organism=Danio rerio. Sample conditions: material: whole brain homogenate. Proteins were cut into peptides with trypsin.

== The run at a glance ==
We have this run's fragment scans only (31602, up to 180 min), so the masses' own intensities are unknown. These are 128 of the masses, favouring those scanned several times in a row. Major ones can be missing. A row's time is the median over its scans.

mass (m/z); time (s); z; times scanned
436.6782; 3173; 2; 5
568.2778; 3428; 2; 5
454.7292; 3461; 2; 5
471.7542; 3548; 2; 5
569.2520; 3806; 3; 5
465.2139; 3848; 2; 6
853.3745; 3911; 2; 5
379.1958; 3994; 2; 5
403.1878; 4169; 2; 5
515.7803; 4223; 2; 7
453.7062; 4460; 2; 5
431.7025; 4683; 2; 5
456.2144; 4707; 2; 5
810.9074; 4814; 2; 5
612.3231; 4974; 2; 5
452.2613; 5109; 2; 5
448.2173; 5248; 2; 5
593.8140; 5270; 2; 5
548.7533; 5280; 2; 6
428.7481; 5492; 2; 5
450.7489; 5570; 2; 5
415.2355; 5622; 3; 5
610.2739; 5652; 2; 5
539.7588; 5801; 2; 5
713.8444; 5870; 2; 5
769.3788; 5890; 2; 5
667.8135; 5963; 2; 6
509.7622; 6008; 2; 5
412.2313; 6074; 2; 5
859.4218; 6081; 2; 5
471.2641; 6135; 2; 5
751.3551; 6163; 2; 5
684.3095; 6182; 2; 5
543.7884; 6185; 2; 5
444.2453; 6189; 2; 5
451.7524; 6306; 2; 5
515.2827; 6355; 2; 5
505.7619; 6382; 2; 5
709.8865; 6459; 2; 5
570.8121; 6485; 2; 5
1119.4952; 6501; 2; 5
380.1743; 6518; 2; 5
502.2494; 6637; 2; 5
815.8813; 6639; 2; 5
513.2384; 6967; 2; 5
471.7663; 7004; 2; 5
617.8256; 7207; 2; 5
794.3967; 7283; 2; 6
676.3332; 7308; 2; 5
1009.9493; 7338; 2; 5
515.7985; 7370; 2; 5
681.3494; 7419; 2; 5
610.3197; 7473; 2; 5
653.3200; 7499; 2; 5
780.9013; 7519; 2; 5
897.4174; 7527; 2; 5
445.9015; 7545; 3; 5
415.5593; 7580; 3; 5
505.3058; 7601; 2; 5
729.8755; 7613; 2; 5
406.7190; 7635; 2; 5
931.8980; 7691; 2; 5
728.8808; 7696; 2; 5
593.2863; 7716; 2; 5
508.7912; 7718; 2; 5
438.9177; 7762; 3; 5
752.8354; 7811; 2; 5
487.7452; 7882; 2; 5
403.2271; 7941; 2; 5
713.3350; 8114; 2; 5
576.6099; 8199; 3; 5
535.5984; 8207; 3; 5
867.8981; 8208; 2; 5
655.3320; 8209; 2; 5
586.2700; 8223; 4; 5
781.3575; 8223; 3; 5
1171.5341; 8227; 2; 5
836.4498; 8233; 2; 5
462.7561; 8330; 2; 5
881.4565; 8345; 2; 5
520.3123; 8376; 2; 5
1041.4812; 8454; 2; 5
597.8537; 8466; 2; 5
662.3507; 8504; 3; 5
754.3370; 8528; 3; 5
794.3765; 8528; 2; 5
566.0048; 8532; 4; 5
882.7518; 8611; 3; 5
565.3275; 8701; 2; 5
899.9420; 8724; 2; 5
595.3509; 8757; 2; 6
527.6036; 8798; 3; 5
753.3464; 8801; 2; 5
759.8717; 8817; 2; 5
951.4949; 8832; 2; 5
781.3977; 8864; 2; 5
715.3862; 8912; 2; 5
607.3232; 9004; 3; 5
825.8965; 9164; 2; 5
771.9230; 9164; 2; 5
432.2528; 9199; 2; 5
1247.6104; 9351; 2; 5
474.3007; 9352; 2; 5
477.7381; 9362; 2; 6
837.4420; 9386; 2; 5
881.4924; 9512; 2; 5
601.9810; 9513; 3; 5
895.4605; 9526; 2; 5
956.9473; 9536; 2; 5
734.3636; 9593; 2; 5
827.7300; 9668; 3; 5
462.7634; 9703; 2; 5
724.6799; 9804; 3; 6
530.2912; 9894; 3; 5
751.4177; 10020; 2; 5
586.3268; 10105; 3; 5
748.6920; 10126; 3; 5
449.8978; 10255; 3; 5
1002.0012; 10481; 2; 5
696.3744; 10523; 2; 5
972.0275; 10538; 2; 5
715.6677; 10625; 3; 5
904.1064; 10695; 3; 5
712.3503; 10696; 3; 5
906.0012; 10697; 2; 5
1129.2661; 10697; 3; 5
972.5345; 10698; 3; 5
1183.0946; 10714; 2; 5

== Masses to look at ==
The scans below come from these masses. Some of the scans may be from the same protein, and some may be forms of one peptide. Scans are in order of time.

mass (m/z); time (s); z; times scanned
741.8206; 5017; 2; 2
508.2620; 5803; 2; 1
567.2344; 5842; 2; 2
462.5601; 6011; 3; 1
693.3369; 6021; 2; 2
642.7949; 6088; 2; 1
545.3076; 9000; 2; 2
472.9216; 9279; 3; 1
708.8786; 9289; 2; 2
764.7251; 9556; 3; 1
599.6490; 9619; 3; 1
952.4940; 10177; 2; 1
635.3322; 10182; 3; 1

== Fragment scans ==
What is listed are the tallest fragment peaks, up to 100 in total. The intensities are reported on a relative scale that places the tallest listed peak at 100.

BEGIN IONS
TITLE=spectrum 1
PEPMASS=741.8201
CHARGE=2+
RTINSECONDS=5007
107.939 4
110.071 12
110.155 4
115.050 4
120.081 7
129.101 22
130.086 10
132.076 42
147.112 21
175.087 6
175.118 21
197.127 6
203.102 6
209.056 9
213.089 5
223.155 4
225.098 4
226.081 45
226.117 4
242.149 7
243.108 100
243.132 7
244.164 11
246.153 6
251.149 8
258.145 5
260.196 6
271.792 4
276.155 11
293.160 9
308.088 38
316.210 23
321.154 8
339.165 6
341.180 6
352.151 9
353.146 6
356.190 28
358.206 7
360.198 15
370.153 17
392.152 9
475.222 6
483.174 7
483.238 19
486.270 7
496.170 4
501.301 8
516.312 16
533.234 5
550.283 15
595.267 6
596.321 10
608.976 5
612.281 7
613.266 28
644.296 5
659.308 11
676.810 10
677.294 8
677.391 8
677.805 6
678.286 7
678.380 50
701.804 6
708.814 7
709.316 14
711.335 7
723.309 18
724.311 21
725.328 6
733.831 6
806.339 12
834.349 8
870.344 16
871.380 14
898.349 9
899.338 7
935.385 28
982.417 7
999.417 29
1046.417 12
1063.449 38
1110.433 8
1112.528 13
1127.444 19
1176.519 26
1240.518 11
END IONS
ID: NQIQEM(ox)TM(ox)DNAR, probability 99%
Fragment assignments:
m/z 175.118: y1
m/z 246.153: y2
m/z 360.198: y3
m/z 475.222: y4
m/z 723.309: y6
m/z 870.344: y7
m/z 1127.444: y9
m/z 1240.518: y10
m/z 243.108: b2
m/z 356.190: b3
m/z 659.308: y6-CH4SO
m/z 353.146: y6-H2O++
m/z 806.339: y7-CH4SO
m/z 935.385: y8-CH4SO
m/z 1063.449: y9-CH4SO
m/z 1110.433: y9-NH3
m/z 1176.519: y10-CH4SO
m/z 225.098: b2-H2O
m/z 226.081: b2-NH3
m/z 339.165: b3-NH3

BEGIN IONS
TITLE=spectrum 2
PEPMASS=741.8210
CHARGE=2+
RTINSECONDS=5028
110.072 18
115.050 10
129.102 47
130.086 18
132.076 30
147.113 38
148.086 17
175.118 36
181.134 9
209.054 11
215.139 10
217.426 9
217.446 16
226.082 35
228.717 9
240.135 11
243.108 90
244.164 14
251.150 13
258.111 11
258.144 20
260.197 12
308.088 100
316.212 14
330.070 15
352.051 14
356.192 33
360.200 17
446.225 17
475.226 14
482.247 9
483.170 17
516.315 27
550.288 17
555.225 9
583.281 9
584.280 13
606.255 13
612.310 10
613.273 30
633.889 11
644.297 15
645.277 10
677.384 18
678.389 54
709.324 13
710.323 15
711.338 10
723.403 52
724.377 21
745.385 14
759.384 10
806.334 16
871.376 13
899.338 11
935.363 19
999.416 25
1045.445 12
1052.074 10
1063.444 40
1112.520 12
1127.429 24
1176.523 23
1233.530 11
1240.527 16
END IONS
The same precursor as scan 1 and at about the same time. The peaks in common include scan 1's b2, b3, y1, y3, y4 and y10.
ID: NQIQEM(ox)TM(ox)DNAR, probability 90%
Fragment assignments:
m/z 175.118: y1
m/z 360.200: y3
m/z 475.226: y4
m/z 1240.527: y10
m/z 243.108: b2
m/z 356.192: b3
m/z 1063.444: y9-CH4SO
m/z 555.225: y9-H2O++
m/z 1176.523: y10-CH4SO
m/z 226.082: b2-NH3

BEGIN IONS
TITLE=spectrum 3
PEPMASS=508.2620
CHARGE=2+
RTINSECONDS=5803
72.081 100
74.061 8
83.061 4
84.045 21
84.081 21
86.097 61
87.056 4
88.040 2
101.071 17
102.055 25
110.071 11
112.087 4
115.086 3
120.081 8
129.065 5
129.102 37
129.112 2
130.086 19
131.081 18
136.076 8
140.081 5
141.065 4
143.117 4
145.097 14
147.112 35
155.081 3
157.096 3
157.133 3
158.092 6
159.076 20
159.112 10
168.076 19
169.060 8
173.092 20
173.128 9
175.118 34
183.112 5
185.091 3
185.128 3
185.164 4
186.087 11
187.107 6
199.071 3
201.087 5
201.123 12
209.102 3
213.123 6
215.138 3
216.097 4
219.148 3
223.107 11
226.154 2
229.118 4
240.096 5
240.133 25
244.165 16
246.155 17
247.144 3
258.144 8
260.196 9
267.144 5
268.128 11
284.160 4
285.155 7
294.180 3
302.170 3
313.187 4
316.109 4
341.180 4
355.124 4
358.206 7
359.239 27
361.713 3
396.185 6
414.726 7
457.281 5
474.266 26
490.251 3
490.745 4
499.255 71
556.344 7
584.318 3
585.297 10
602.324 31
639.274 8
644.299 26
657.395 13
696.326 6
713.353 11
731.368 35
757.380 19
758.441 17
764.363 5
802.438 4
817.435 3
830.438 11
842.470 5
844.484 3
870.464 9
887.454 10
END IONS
ID: QGVEQDLAR, probability 99%
Fragment assignments:
m/z 175.118: y1
m/z 246.155: y2
m/z 359.239: y3
m/z 474.266: y4
m/z 602.324: y5
m/z 731.368: y6
m/z 830.438: y7
m/z 887.454: y8
m/z 186.087: b2
m/z 285.155: b3
m/z 584.318: y5-H2O
m/z 585.297: y5-NH3
m/z 713.353: y6-H2O
m/z 168.076: b2-H2O
m/z 169.060: b2-NH3
m/z 267.144: b3-H2O
m/z 268.128: b3-NH3
m/z 396.185: b4-H2O
m/z 639.274: b6-H2O
m/z 101.071: a1
m/z 158.092: a2
m/z 499.255: parent-H2O++
m/z 129.102: GV-CO internal
m/z 157.096: GV internal
m/z 157.133: LA-CO internal
m/z 185.128: LA internal
m/z 201.123: VE-CO internal
m/z 229.118: VE internal
m/z 72.081: V immonium
m/z 84.045: E-H2O immonium
m/z 86.097: L/I immonium
m/z 88.040: D immonium
m/z 102.055: E immonium
m/z 112.087: R-NH3 immonium
m/z 129.112: R immonium

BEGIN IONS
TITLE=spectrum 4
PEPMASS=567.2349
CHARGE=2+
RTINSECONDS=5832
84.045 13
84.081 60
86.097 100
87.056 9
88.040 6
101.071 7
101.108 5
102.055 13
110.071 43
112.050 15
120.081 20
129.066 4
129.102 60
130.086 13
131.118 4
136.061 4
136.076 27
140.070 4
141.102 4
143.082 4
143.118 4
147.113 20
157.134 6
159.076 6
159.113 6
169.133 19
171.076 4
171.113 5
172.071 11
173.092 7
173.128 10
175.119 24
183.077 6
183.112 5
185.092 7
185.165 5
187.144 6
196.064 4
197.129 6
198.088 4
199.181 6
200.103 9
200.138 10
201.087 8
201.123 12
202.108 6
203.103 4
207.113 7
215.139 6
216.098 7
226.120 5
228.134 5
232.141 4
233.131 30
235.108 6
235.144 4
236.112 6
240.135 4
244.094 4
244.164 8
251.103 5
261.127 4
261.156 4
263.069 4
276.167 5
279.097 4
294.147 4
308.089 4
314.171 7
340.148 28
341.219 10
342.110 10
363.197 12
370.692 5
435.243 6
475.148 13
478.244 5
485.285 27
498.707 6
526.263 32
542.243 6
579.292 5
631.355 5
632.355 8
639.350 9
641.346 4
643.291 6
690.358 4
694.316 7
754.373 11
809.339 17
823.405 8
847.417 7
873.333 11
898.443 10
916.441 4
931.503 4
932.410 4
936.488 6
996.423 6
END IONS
ID: M(ox)LDDTYM(ox)GR, probability 99%
Fragment assignments:
m/z 175.119: y1
m/z 232.141: y2
m/z 542.243: y4
m/z 643.291: y5
m/z 873.333: y7
m/z 261.127: b2
m/z 478.244: y4-CH4SO
m/z 579.292: y5-CH4SO
m/z 694.316: y6-CH4SO
m/z 809.339: y7-CH4SO
m/z 197.129: b2-CH4SO
m/z 233.131: a2
m/z 86.097: L/I immonium
m/z 88.040: D immonium
m/z 136.076: Y immonium

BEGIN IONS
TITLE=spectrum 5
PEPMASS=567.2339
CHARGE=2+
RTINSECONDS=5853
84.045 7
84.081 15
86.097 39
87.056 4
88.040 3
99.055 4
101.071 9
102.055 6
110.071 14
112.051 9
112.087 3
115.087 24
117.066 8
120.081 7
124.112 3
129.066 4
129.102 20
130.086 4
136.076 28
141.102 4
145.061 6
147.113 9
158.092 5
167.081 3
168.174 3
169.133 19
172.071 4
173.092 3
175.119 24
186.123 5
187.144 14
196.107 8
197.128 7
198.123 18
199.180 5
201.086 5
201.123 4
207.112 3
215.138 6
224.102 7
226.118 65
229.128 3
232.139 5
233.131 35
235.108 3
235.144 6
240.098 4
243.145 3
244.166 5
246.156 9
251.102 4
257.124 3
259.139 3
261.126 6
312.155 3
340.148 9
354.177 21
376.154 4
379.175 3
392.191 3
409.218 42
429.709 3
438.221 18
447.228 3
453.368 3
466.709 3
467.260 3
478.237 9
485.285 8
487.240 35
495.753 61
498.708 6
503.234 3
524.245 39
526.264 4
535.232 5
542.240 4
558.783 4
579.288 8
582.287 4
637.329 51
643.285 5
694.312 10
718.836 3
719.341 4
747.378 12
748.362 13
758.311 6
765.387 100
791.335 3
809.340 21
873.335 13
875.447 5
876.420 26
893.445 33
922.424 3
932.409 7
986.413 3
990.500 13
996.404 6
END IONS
The same precursor as scan 4 and at about the same time. Shared peaks include that scan's b2, y1, y2, y4, y5 and y7.
ID: M(ox)LDDTYM(ox)GR, probability 99%
Fragment assignments:
m/z 175.119: y1
m/z 232.139: y2
m/z 379.175: y3
m/z 542.240: y4
m/z 643.285: y5
m/z 758.311: y6
m/z 873.335: y7
m/z 986.413: y8
m/z 261.126: b2
m/z 376.154: b3
m/z 158.092: y1-NH3
m/z 478.237: y4-CH4SO
m/z 579.288: y5-CH4SO
m/z 694.312: y6-CH4SO
m/z 809.340: y7-CH4SO
m/z 922.424: y8-CH4SO
m/z 197.128: b2-CH4SO
m/z 312.155: b3-CH4SO
m/z 233.131: a2
m/z 535.232: parent-CH4SO++
m/z 86.097: L/I immonium
m/z 88.040: D immonium
m/z 112.087: R-NH3 immonium
m/z 136.076: Y immonium
Probable second peptide in the scan: GSPQQIDYAR (2+, m/z 567.78): b2 145.061, y2 246.156, y3 409.218, y4 524.245, y5 637.329, y6 765.387, y7 893.445, y8 990.500

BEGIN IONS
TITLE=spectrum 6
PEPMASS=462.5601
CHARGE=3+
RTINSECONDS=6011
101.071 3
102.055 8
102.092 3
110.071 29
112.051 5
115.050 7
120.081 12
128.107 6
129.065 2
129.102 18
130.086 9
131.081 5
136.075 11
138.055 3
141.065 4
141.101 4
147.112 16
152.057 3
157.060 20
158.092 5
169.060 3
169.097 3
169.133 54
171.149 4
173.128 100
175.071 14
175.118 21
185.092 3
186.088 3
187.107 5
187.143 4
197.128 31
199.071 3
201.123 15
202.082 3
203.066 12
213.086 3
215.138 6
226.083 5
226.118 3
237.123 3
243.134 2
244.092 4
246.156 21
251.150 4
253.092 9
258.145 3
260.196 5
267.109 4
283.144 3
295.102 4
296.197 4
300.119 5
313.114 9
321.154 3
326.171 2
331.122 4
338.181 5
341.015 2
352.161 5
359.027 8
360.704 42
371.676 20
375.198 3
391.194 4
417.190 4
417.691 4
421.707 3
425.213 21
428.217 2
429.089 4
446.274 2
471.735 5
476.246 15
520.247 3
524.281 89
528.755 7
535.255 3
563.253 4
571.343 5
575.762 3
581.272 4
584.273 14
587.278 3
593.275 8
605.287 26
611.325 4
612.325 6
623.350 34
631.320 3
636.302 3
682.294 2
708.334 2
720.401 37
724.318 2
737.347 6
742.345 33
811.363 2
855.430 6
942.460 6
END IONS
ID: SLENSLHETEAR, probability 99%
Fragment assignments:
m/z 175.118: y1
m/z 246.156: y2
m/z 375.198: y3
m/z 476.246: y4
m/z 605.287: y5
m/z 742.345: y6
m/z 371.676: y6++
m/z 855.430: y7
m/z 428.217: y7++
m/z 942.460: y8
m/z 471.735: y8++
m/z 528.755: y9++
m/z 593.275: y10++
m/z 201.123: b2
m/z 391.194: b7++
m/z 158.092: y1-NH3
m/z 587.278: y5-H2O
m/z 520.247: y9-NH3++
m/z 584.273: y10-H2O++
m/z 173.128: a2
m/z 313.114: ENS-H2O internal
m/z 331.122: ENS internal
m/z 102.055: E immonium
m/z 110.071: H immonium
Probable second peptide in the scan: SDPVVSYR (2+, m/z 461.73): b2 203.066, b3 300.119, y2 338.181, y3 425.213, y4 524.281, y5 623.350, y6 720.401

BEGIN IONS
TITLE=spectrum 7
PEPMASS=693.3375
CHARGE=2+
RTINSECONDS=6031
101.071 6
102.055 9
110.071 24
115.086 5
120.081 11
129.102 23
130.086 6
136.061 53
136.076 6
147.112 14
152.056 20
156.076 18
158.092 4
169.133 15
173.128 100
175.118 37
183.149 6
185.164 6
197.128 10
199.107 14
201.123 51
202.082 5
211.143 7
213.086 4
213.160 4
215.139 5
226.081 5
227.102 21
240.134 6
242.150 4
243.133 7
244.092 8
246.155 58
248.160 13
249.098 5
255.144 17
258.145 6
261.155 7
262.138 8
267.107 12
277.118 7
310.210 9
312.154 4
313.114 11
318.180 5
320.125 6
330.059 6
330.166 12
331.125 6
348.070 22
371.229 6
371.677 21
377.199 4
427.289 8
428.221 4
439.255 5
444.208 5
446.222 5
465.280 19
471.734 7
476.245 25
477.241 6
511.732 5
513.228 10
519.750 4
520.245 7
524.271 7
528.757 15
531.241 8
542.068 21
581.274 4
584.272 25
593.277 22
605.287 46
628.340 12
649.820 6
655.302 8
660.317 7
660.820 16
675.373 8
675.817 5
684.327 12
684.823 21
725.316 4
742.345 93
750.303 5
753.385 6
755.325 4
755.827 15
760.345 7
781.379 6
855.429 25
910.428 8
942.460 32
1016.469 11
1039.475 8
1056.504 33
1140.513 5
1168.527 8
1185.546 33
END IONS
The same neutral mass as scan 6, in a different charge state and at about the same time. The peaks in common include scan 6's y6, y6++, y7, y7++, y8, y8++, y9++ and y10++.
ID: SLENSLHETEAR, probability 99%
Fragment assignments:
m/z 175.118: y1
m/z 246.155: y2
m/z 476.245: y4
m/z 605.287: y5
m/z 742.345: y6
m/z 371.677: y6++
m/z 855.429: y7
m/z 428.221: y7++
m/z 942.460: y8
m/z 471.734: y8++
m/z 1056.504: y9
m/z 528.757: y9++
m/z 1185.546: y10
m/z 593.277: y10++
m/z 649.820: y11++
m/z 201.123: b2
m/z 330.166: b3
m/z 444.208: b4
m/z 531.241: b5
m/z 781.379: b7
m/z 910.428: b8
m/z 1140.513: b10
m/z 158.092: y1-NH3
m/z 725.316: y6-NH3
m/z 1039.475: y9-NH3
m/z 519.750: y9-H2O++
m/z 520.245: y9-NH3++
m/z 1168.527: y10-NH3
m/z 584.272: y10-H2O++
m/z 312.154: b3-H2O
m/z 513.228: b5-H2O
m/z 173.128: a2
m/z 753.385: a7
m/z 684.327: parent-H2O++
m/z 684.823: parent-NH3++
m/z 202.082: NS internal
m/z 215.139: LE-CO internal
m/z 226.081: EN-H2O internal
m/z 243.133: LE internal
m/z 244.092: EN internal
m/z 249.098: HE-H2O internal
m/z 267.107: HE internal
m/z 313.114: ENS-H2O internal
m/z 331.125: ENS internal
m/z 102.055: E immonium
m/z 110.071: H immonium

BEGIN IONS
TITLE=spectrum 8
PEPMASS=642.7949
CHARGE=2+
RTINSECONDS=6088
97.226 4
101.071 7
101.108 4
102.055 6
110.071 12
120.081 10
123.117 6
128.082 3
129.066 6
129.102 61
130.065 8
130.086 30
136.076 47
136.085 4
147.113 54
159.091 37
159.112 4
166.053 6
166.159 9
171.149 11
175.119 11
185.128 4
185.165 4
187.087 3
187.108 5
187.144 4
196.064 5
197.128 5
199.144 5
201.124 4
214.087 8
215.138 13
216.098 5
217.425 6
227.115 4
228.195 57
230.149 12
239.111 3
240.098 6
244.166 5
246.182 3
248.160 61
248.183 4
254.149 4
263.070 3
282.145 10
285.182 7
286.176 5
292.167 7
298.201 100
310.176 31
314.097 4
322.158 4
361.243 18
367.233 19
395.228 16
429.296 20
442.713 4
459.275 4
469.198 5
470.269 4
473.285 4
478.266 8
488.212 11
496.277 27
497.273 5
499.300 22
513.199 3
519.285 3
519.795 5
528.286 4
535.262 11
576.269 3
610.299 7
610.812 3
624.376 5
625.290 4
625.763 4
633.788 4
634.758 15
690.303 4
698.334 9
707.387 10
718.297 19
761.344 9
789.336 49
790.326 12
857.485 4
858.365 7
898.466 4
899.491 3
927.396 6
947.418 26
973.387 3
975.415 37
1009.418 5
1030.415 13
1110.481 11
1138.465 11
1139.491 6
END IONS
ID: SREDTEAWYK, probability 99%
Fragment assignments:
m/z 147.113: y1
m/z 310.176: y2
m/z 488.212: b4
m/z 718.297: b6
m/z 789.336: b7
m/z 975.415: b8
m/z 129.102: y1-H2O
m/z 130.086: y1-NH3
m/z 292.167: y2-H2O
m/z 227.115: b2-NH3
m/z 690.303: a6
m/z 761.344: a7
m/z 947.418: a8
m/z 633.788: parent-H2O++
m/z 101.108: K immonium
m/z 102.055: E immonium
m/z 136.076: Y immonium
m/z 159.091: W immonium

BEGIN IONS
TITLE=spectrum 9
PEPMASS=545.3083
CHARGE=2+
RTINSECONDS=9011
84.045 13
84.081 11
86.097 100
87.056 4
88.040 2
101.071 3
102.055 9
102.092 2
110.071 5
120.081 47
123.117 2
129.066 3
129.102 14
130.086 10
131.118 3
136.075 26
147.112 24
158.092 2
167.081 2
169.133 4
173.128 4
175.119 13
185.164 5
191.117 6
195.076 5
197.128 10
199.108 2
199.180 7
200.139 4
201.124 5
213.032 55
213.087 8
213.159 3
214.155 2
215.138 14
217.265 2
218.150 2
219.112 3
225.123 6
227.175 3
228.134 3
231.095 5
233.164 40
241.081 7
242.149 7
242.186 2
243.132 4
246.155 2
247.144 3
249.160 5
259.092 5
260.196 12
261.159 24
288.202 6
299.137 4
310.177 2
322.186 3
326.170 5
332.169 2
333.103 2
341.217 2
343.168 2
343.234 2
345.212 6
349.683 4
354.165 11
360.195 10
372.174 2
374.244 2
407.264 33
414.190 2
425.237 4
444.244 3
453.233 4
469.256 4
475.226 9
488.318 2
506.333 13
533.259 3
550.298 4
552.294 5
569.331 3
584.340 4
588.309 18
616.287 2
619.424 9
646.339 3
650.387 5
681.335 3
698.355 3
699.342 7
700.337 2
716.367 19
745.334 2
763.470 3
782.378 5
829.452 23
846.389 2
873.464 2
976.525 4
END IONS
ID: LFLQIDNAR, probability 99%
Fragment assignments:
m/z 175.119: y1
m/z 246.155: y2
m/z 360.195: y3
m/z 475.226: y4
m/z 588.309: y5
m/z 716.367: y6
m/z 829.452: y7
m/z 976.525: y8
m/z 261.159: b2
m/z 374.244: b3
m/z 158.092: y1-NH3
m/z 343.168: y3-NH3
m/z 698.355: y6-H2O
m/z 699.342: y6-NH3
m/z 349.683: y6-H2O++
m/z 233.164: a2
m/z 84.045: Q-NH3 immonium
m/z 86.097: L/I immonium
m/z 87.056: N immonium
m/z 88.040: D immonium
m/z 101.071: Q immonium
m/z 120.081: F immonium

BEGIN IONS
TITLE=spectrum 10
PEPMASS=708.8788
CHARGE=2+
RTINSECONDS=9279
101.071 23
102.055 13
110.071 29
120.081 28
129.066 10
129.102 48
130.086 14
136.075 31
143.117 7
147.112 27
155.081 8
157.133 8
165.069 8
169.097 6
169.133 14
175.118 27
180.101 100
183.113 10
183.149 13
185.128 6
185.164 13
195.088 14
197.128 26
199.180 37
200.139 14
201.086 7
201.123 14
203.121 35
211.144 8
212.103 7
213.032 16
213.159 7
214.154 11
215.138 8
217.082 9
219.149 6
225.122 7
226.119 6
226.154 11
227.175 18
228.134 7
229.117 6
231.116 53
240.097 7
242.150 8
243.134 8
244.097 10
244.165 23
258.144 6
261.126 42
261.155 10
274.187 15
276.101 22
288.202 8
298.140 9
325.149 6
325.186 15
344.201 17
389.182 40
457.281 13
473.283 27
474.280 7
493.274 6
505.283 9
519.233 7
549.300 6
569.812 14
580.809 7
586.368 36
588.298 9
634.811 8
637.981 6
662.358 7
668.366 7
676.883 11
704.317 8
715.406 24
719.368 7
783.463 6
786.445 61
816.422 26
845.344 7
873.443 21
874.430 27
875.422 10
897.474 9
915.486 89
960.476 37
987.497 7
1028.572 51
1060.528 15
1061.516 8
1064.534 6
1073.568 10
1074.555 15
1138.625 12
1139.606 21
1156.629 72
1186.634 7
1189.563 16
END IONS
ID: IM(ox)QLEAELGQLR, probability 99%
Fragment assignments:
m/z 175.118: y1
m/z 288.202: y2
m/z 473.283: y4
m/z 586.368: y5
m/z 715.406: y6
m/z 786.445: y7
m/z 915.486: y8
m/z 1028.572: y9
m/z 1156.629: y10
m/z 261.126: b2
m/z 389.182: b3
m/z 897.474: y8-H2O
m/z 1138.625: y10-H2O
m/z 1139.606: y10-NH3
m/z 569.812: y10-H2O++
m/z 197.128: b2-CH4SO
m/z 325.186: b3-CH4SO
m/z 676.883: parent-CH4SO++
m/z 101.071: Q immonium
m/z 102.055: E immonium

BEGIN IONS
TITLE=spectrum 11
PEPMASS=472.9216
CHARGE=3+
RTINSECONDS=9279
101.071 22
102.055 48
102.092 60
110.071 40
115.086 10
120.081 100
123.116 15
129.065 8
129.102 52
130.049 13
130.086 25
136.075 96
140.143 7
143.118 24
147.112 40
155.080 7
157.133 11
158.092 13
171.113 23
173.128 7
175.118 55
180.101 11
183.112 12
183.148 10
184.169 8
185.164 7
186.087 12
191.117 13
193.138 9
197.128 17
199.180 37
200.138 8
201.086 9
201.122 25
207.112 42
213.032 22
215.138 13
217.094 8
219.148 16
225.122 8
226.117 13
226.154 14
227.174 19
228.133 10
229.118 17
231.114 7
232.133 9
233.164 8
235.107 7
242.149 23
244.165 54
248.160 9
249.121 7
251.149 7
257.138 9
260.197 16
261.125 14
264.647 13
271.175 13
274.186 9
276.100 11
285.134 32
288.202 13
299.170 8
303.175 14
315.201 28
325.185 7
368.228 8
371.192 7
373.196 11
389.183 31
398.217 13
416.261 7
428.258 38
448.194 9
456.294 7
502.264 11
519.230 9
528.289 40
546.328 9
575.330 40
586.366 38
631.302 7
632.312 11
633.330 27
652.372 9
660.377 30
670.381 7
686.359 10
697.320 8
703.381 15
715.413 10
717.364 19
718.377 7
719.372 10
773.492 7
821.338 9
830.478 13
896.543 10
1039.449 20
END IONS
Same neutral mass as scan 10, at another charge and at about the same time. Shared peaks include that scan's b2, b3, y1, y2, y5 and y6.
ID: IM(ox)QLEAELGQLR, probability 90%
Fragment assignments:
m/z 175.118: y1
m/z 288.202: y2
m/z 416.261: y3
m/z 586.366: y5
m/z 715.413: y6
m/z 261.125: b2
m/z 389.183: b3
m/z 502.264: b4
m/z 631.302: b5
m/z 158.092: y1-NH3
m/z 271.175: y2-NH3
m/z 197.128: b2-CH4SO
m/z 325.185: b3-CH4SO
m/z 101.071: Q immonium
m/z 102.055: E immonium

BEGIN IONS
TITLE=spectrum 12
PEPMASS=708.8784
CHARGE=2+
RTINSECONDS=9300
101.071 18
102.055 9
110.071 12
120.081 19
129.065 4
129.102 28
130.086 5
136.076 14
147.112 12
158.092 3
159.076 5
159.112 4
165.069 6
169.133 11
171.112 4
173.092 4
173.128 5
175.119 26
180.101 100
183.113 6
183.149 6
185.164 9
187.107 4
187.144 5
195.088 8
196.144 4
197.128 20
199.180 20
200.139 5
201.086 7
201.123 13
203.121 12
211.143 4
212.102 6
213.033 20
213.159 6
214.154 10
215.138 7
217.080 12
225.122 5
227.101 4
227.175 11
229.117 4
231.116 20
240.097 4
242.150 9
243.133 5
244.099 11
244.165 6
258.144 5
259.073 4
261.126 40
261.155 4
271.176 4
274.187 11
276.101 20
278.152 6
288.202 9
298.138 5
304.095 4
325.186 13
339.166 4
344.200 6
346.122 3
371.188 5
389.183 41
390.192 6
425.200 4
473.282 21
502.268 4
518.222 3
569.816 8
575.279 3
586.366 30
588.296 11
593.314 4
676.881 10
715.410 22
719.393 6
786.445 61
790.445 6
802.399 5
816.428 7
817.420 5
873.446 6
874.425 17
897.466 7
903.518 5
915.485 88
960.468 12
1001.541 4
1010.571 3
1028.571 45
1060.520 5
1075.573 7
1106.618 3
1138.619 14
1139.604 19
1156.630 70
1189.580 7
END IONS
Same neutral mass as scan 11, in a different charge state and at about the same time. Shared peaks include that scan's b2, b3, b4, y1, y2, y5 and y6.
ID: IM(ox)QLEAELGQLR, probability 99%
Fragment assignments:
m/z 175.119: y1
m/z 288.202: y2
m/z 473.282: y4
m/z 586.366: y5
m/z 715.410: y6
m/z 786.445: y7
m/z 915.485: y8
m/z 1028.571: y9
m/z 1156.630: y10
m/z 261.126: b2
m/z 389.183: b3
m/z 502.268: b4
m/z 158.092: y1-NH3
m/z 271.176: y2-NH3
m/z 1138.619: y10-H2O
m/z 1139.604: y10-NH3
m/z 569.816: y10-H2O++
m/z 197.128: b2-CH4SO
m/z 325.186: b3-CH4SO
m/z 676.881: parent-CH4SO++
m/z 171.112: LG internal
m/z 173.092: EA-CO internal
m/z 201.086: EA internal
m/z 214.154: QL-CO internal
m/z 215.138: LE-CO internal
m/z 225.122: LE-H2O internal
m/z 242.150: QL internal
m/z 243.133: LE internal
m/z 276.101: M(ox)Q internal
m/z 101.071: Q immonium
m/z 102.055: E immonium

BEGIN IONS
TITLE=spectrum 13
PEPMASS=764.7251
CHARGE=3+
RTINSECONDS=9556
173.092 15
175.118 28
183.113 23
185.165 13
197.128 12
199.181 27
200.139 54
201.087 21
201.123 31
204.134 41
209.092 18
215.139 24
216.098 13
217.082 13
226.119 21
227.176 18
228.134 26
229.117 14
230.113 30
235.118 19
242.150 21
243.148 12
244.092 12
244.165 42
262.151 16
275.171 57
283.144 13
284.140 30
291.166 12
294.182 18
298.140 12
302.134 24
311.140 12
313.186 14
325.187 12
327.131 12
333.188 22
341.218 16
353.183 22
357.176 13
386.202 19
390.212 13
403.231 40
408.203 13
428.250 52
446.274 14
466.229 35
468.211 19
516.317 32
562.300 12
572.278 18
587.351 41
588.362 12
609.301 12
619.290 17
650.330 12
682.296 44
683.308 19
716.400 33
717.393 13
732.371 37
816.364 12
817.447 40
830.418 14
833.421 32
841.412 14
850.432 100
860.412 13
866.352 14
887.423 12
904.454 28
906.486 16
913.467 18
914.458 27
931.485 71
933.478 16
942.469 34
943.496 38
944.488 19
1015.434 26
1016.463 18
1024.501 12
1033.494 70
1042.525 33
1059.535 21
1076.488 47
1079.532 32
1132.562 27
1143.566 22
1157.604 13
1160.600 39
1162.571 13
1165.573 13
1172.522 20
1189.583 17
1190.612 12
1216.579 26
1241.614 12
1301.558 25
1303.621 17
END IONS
ID: NKFDNITAEVTQNTEALQAGK, probability 90%
Fragment assignments:
m/z 204.134: y2
m/z 275.171: y3
m/z 403.231: y4
m/z 516.317: y5
m/z 587.351: y6
m/z 294.182: y6++
m/z 716.400: y7
m/z 817.447: y8
m/z 931.485: y9
m/z 1059.535: y10
m/z 1160.600: y11
m/z 243.148: b2
m/z 390.212: b3
m/z 619.290: b5
m/z 732.371: b6
m/z 833.421: b7
m/z 904.454: b8
m/z 1033.494: b9
m/z 1132.562: b10
m/z 386.202: y4-NH3
m/z 913.467: y9-H2O
m/z 914.458: y9-NH3
m/z 1042.525: y10-NH3
m/z 1143.566: y11-NH3
m/z 572.278: y11-NH3++
m/z 226.119: b2-NH3
m/z 408.203: b7-H2O++
m/z 887.423: b8-NH3
m/z 1016.463: b9-NH3
m/z 1216.579: b11-NH3
m/z 302.134: TAE internal
m/z 313.186: ALQ internal

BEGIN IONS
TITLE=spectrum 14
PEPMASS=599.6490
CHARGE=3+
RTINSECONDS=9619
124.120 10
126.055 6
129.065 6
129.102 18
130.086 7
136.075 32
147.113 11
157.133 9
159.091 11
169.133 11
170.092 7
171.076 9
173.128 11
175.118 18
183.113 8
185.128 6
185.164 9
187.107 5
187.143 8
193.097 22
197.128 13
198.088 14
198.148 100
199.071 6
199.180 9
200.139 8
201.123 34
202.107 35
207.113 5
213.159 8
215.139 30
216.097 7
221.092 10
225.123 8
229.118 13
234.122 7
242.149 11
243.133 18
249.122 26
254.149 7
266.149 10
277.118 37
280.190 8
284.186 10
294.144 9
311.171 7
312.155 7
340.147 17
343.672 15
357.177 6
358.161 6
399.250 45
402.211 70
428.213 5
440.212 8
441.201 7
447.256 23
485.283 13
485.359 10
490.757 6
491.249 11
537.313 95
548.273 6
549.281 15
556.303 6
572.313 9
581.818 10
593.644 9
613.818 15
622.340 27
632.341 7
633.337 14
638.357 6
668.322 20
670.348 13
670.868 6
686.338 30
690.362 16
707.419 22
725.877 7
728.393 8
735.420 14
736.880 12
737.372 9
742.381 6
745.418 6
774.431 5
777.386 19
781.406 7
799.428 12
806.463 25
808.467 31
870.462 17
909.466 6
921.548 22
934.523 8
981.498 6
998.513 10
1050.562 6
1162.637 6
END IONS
ID: QSLEIDLQALHNM(ox)IR, probability 99%
Fragment assignments:
m/z 175.118: y1
m/z 549.281: y4
m/z 343.672: y5++
m/z 870.462: y7
m/z 556.303: y9++
m/z 613.818: y10++
m/z 216.097: b2
m/z 686.338: b6
m/z 799.428: b7
m/z 998.513: b9
m/z 485.283: y4-CH4SO
m/z 622.340: y5-CH4SO
m/z 735.420: y6-CH4SO
m/z 806.463: y7-CH4SO
m/z 934.523: y8-CH4SO
m/z 491.249: y8-NH3++
m/z 1162.637: y10-CH4SO
m/z 581.818: y10-CH4SO++
m/z 725.877: y12-H2O++
m/z 198.088: b2-H2O
m/z 199.071: b2-NH3
m/z 311.171: b3-H2O
m/z 312.155: b3-NH3
m/z 440.212: b4-H2O
m/z 441.201: b4-NH3
m/z 668.322: b6-H2O
m/z 781.406: b7-H2O
m/z 909.466: b8-H2O
m/z 981.498: b9-NH3
m/z 593.644: parent-H2O+++

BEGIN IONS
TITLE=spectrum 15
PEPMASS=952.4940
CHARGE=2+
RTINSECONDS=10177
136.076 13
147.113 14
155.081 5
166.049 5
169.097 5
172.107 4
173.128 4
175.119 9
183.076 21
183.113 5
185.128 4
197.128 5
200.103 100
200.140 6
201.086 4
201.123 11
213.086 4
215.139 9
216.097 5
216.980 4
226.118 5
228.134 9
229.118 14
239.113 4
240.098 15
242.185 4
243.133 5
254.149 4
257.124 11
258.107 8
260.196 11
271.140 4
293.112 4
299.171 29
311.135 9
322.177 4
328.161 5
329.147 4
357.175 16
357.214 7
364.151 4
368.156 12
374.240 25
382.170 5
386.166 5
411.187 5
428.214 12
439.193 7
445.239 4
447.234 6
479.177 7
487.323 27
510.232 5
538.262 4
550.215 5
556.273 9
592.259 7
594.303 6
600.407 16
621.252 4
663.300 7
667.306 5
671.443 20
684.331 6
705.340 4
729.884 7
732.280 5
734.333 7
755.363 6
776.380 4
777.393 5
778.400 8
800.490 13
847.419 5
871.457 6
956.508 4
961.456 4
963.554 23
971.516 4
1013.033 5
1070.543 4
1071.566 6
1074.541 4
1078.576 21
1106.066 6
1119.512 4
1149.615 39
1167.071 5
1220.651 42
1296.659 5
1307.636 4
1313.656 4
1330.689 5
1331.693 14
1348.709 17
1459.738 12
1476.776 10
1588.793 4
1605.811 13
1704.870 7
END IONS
ID: AQVEQQAADYEALLNLK, probability 99%
Fragment assignments:
m/z 147.113: y1
m/z 260.196: y2
m/z 374.240: y3
m/z 487.323: y4
m/z 600.407: y5
m/z 671.443: y6
m/z 800.490: y7
m/z 963.554: y8
m/z 1078.576: y9
m/z 1149.615: y10
m/z 1220.651: y11
m/z 1348.709: y12
m/z 1476.776: y13
m/z 1605.811: y14
m/z 1704.870: y15
m/z 200.103: b2
m/z 299.171: b3
m/z 428.214: b4
m/z 556.273: b5
m/z 684.331: b6
m/z 755.363: b7
m/z 242.185: y2-H2O
m/z 357.214: y3-NH3
m/z 1330.689: y12-H2O
m/z 1331.693: y12-NH3
m/z 1459.738: y13-NH3
m/z 729.884: y13-H2O++
m/z 1588.793: y14-NH3
m/z 183.076: b2-NH3
m/z 411.187: b4-NH3
m/z 538.262: b5-H2O
m/z 667.306: b6-NH3
m/z 172.107: a2
m/z 185.128: AL internal
m/z 200.140: QV-CO internal
m/z 201.086: EA internal
m/z 201.123: VE-CO internal
m/z 228.134: QV internal
m/z 229.118: VE internal
m/z 240.098: EQ-H2O internal
m/z 257.124: QQ internal
m/z 258.107: EQ internal
m/z 271.140: QAA internal
m/z 293.112: YE internal
m/z 328.161: QQA internal
m/z 357.175: QVE internal
m/z 364.151: YEA internal
m/z 368.156: EQQ-H2O internal
m/z 386.166: EQQ internal
m/z 479.177: ADYE internal
m/z 136.076: Y immonium

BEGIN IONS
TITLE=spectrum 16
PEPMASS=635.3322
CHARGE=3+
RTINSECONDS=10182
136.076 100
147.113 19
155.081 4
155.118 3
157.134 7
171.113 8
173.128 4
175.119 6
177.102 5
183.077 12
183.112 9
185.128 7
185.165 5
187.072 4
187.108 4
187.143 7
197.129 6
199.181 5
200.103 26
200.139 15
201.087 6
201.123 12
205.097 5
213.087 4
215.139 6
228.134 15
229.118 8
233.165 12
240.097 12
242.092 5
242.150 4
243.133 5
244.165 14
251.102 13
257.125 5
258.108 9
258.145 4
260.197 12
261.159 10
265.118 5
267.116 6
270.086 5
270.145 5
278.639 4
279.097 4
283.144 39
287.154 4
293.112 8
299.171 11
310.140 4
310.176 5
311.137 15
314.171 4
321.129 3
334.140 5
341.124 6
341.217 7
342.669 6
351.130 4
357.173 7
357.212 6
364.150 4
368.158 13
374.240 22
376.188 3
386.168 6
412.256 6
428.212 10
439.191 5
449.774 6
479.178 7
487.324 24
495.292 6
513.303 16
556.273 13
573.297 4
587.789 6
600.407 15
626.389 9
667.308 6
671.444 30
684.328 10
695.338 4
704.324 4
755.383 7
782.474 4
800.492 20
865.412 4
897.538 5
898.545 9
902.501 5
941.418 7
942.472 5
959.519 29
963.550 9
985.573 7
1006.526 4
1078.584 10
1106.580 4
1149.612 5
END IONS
Same neutral mass as scan 15, in a different charge state and at about the same time. Shared peaks include scan 15's y3, y4, y5, y6, y7, y8, y9 and y10.
ID: AQVEQQAADYEALLNLK, probability 99%
Fragment assignments:
m/z 147.113: y1
m/z 260.197: y2
m/z 374.240: y3
m/z 487.324: y4
m/z 244.165: y4++
m/z 600.407: y5
m/z 671.444: y6
m/z 800.492: y7
m/z 963.550: y8
m/z 1078.584: y9
m/z 1149.612: y10
m/z 200.103: b2
m/z 299.171: b3
m/z 428.212: b4
m/z 556.273: b5
m/z 684.328: b6
m/z 357.212: y3-NH3
m/z 782.474: y7-H2O
m/z 183.077: b2-NH3
m/z 667.308: b6-NH3
m/z 157.134: AL-CO internal
m/z 185.128: AL internal
m/z 187.072: AD internal
m/z 200.139: QV-CO internal
m/z 201.087: EA internal
m/z 201.123: VE-CO internal
m/z 228.134: QV internal
m/z 229.118: VE internal
m/z 240.097: EQ-H2O internal
m/z 251.102: DY-CO internal
m/z 257.125: QQ internal
m/z 258.108: EQ internal
m/z 265.118: YE-CO internal
m/z 279.097: DY internal
m/z 293.112: YE internal
m/z 314.171: EAL internal
m/z 341.217: LLN internal
m/z 364.150: YEA internal
m/z 386.168: EQQ internal
m/z 412.256: ALLN internal
m/z 479.178: ADYE internal
m/z 136.076: Y immonium
Probable second peptide in the scan: YFGFELPATPK (2+, m/z 635.33): b2 311.137, b3 368.158, y5 513.303, y6 626.389, y8 902.501, y9 959.519, y10 1106.580

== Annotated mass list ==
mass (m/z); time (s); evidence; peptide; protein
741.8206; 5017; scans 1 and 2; NQIQEM(ox)TM(ox)DNAR; Zgc:92380 (E7FAL7)
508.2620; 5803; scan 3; QGVEQDLAR; Zgc:92380 (E7FAL7)
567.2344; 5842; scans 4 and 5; M(ox)LDDTYM(ox)GR; Zgc:92380 (E7FAL7)
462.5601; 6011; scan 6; SLENSLHETEAR; Zgc:92380 (E7FAL7)
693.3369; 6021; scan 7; SLENSLHETEAR; Zgc:92380 (E7FAL7)
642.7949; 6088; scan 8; SREDTEAWYK; Zgc:92380 (E7FAL7)
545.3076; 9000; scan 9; LFLQIDNAR; Zgc:92380 (E7FAL7)
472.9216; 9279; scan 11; IM(ox)QLEAELGQLR; Zgc:92380 (E7FAL7)
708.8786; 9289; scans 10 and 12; IM(ox)QLEAELGQLR; Zgc:92380 (E7FAL7)
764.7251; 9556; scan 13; NKFDNITAEVTQNTEALQAGK; Zgc:92380 (E7FAL7)
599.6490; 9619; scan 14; QSLEIDLQALHNM(ox)IR; Zgc:92380 (E7FAL7)
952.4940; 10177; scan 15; AQVEQQAADYEALLNLK; Zgc:92380 (E7FAL7)
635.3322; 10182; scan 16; AQVEQQAADYEALLNLK; Zgc:92380 (E7FAL7)

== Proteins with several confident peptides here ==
- Scans 1, 2, 3, 4, 5, 6, 7, 8, 9, 10, 11, 12, 13, 14, 15 and 16: 10 peptides of Zgc:92380 (zgc:92380, E7FAL7). These scans cover residues 116-136, 154-162, 166-174, 241-271, 282-308 and 320-348 of its 501 residues.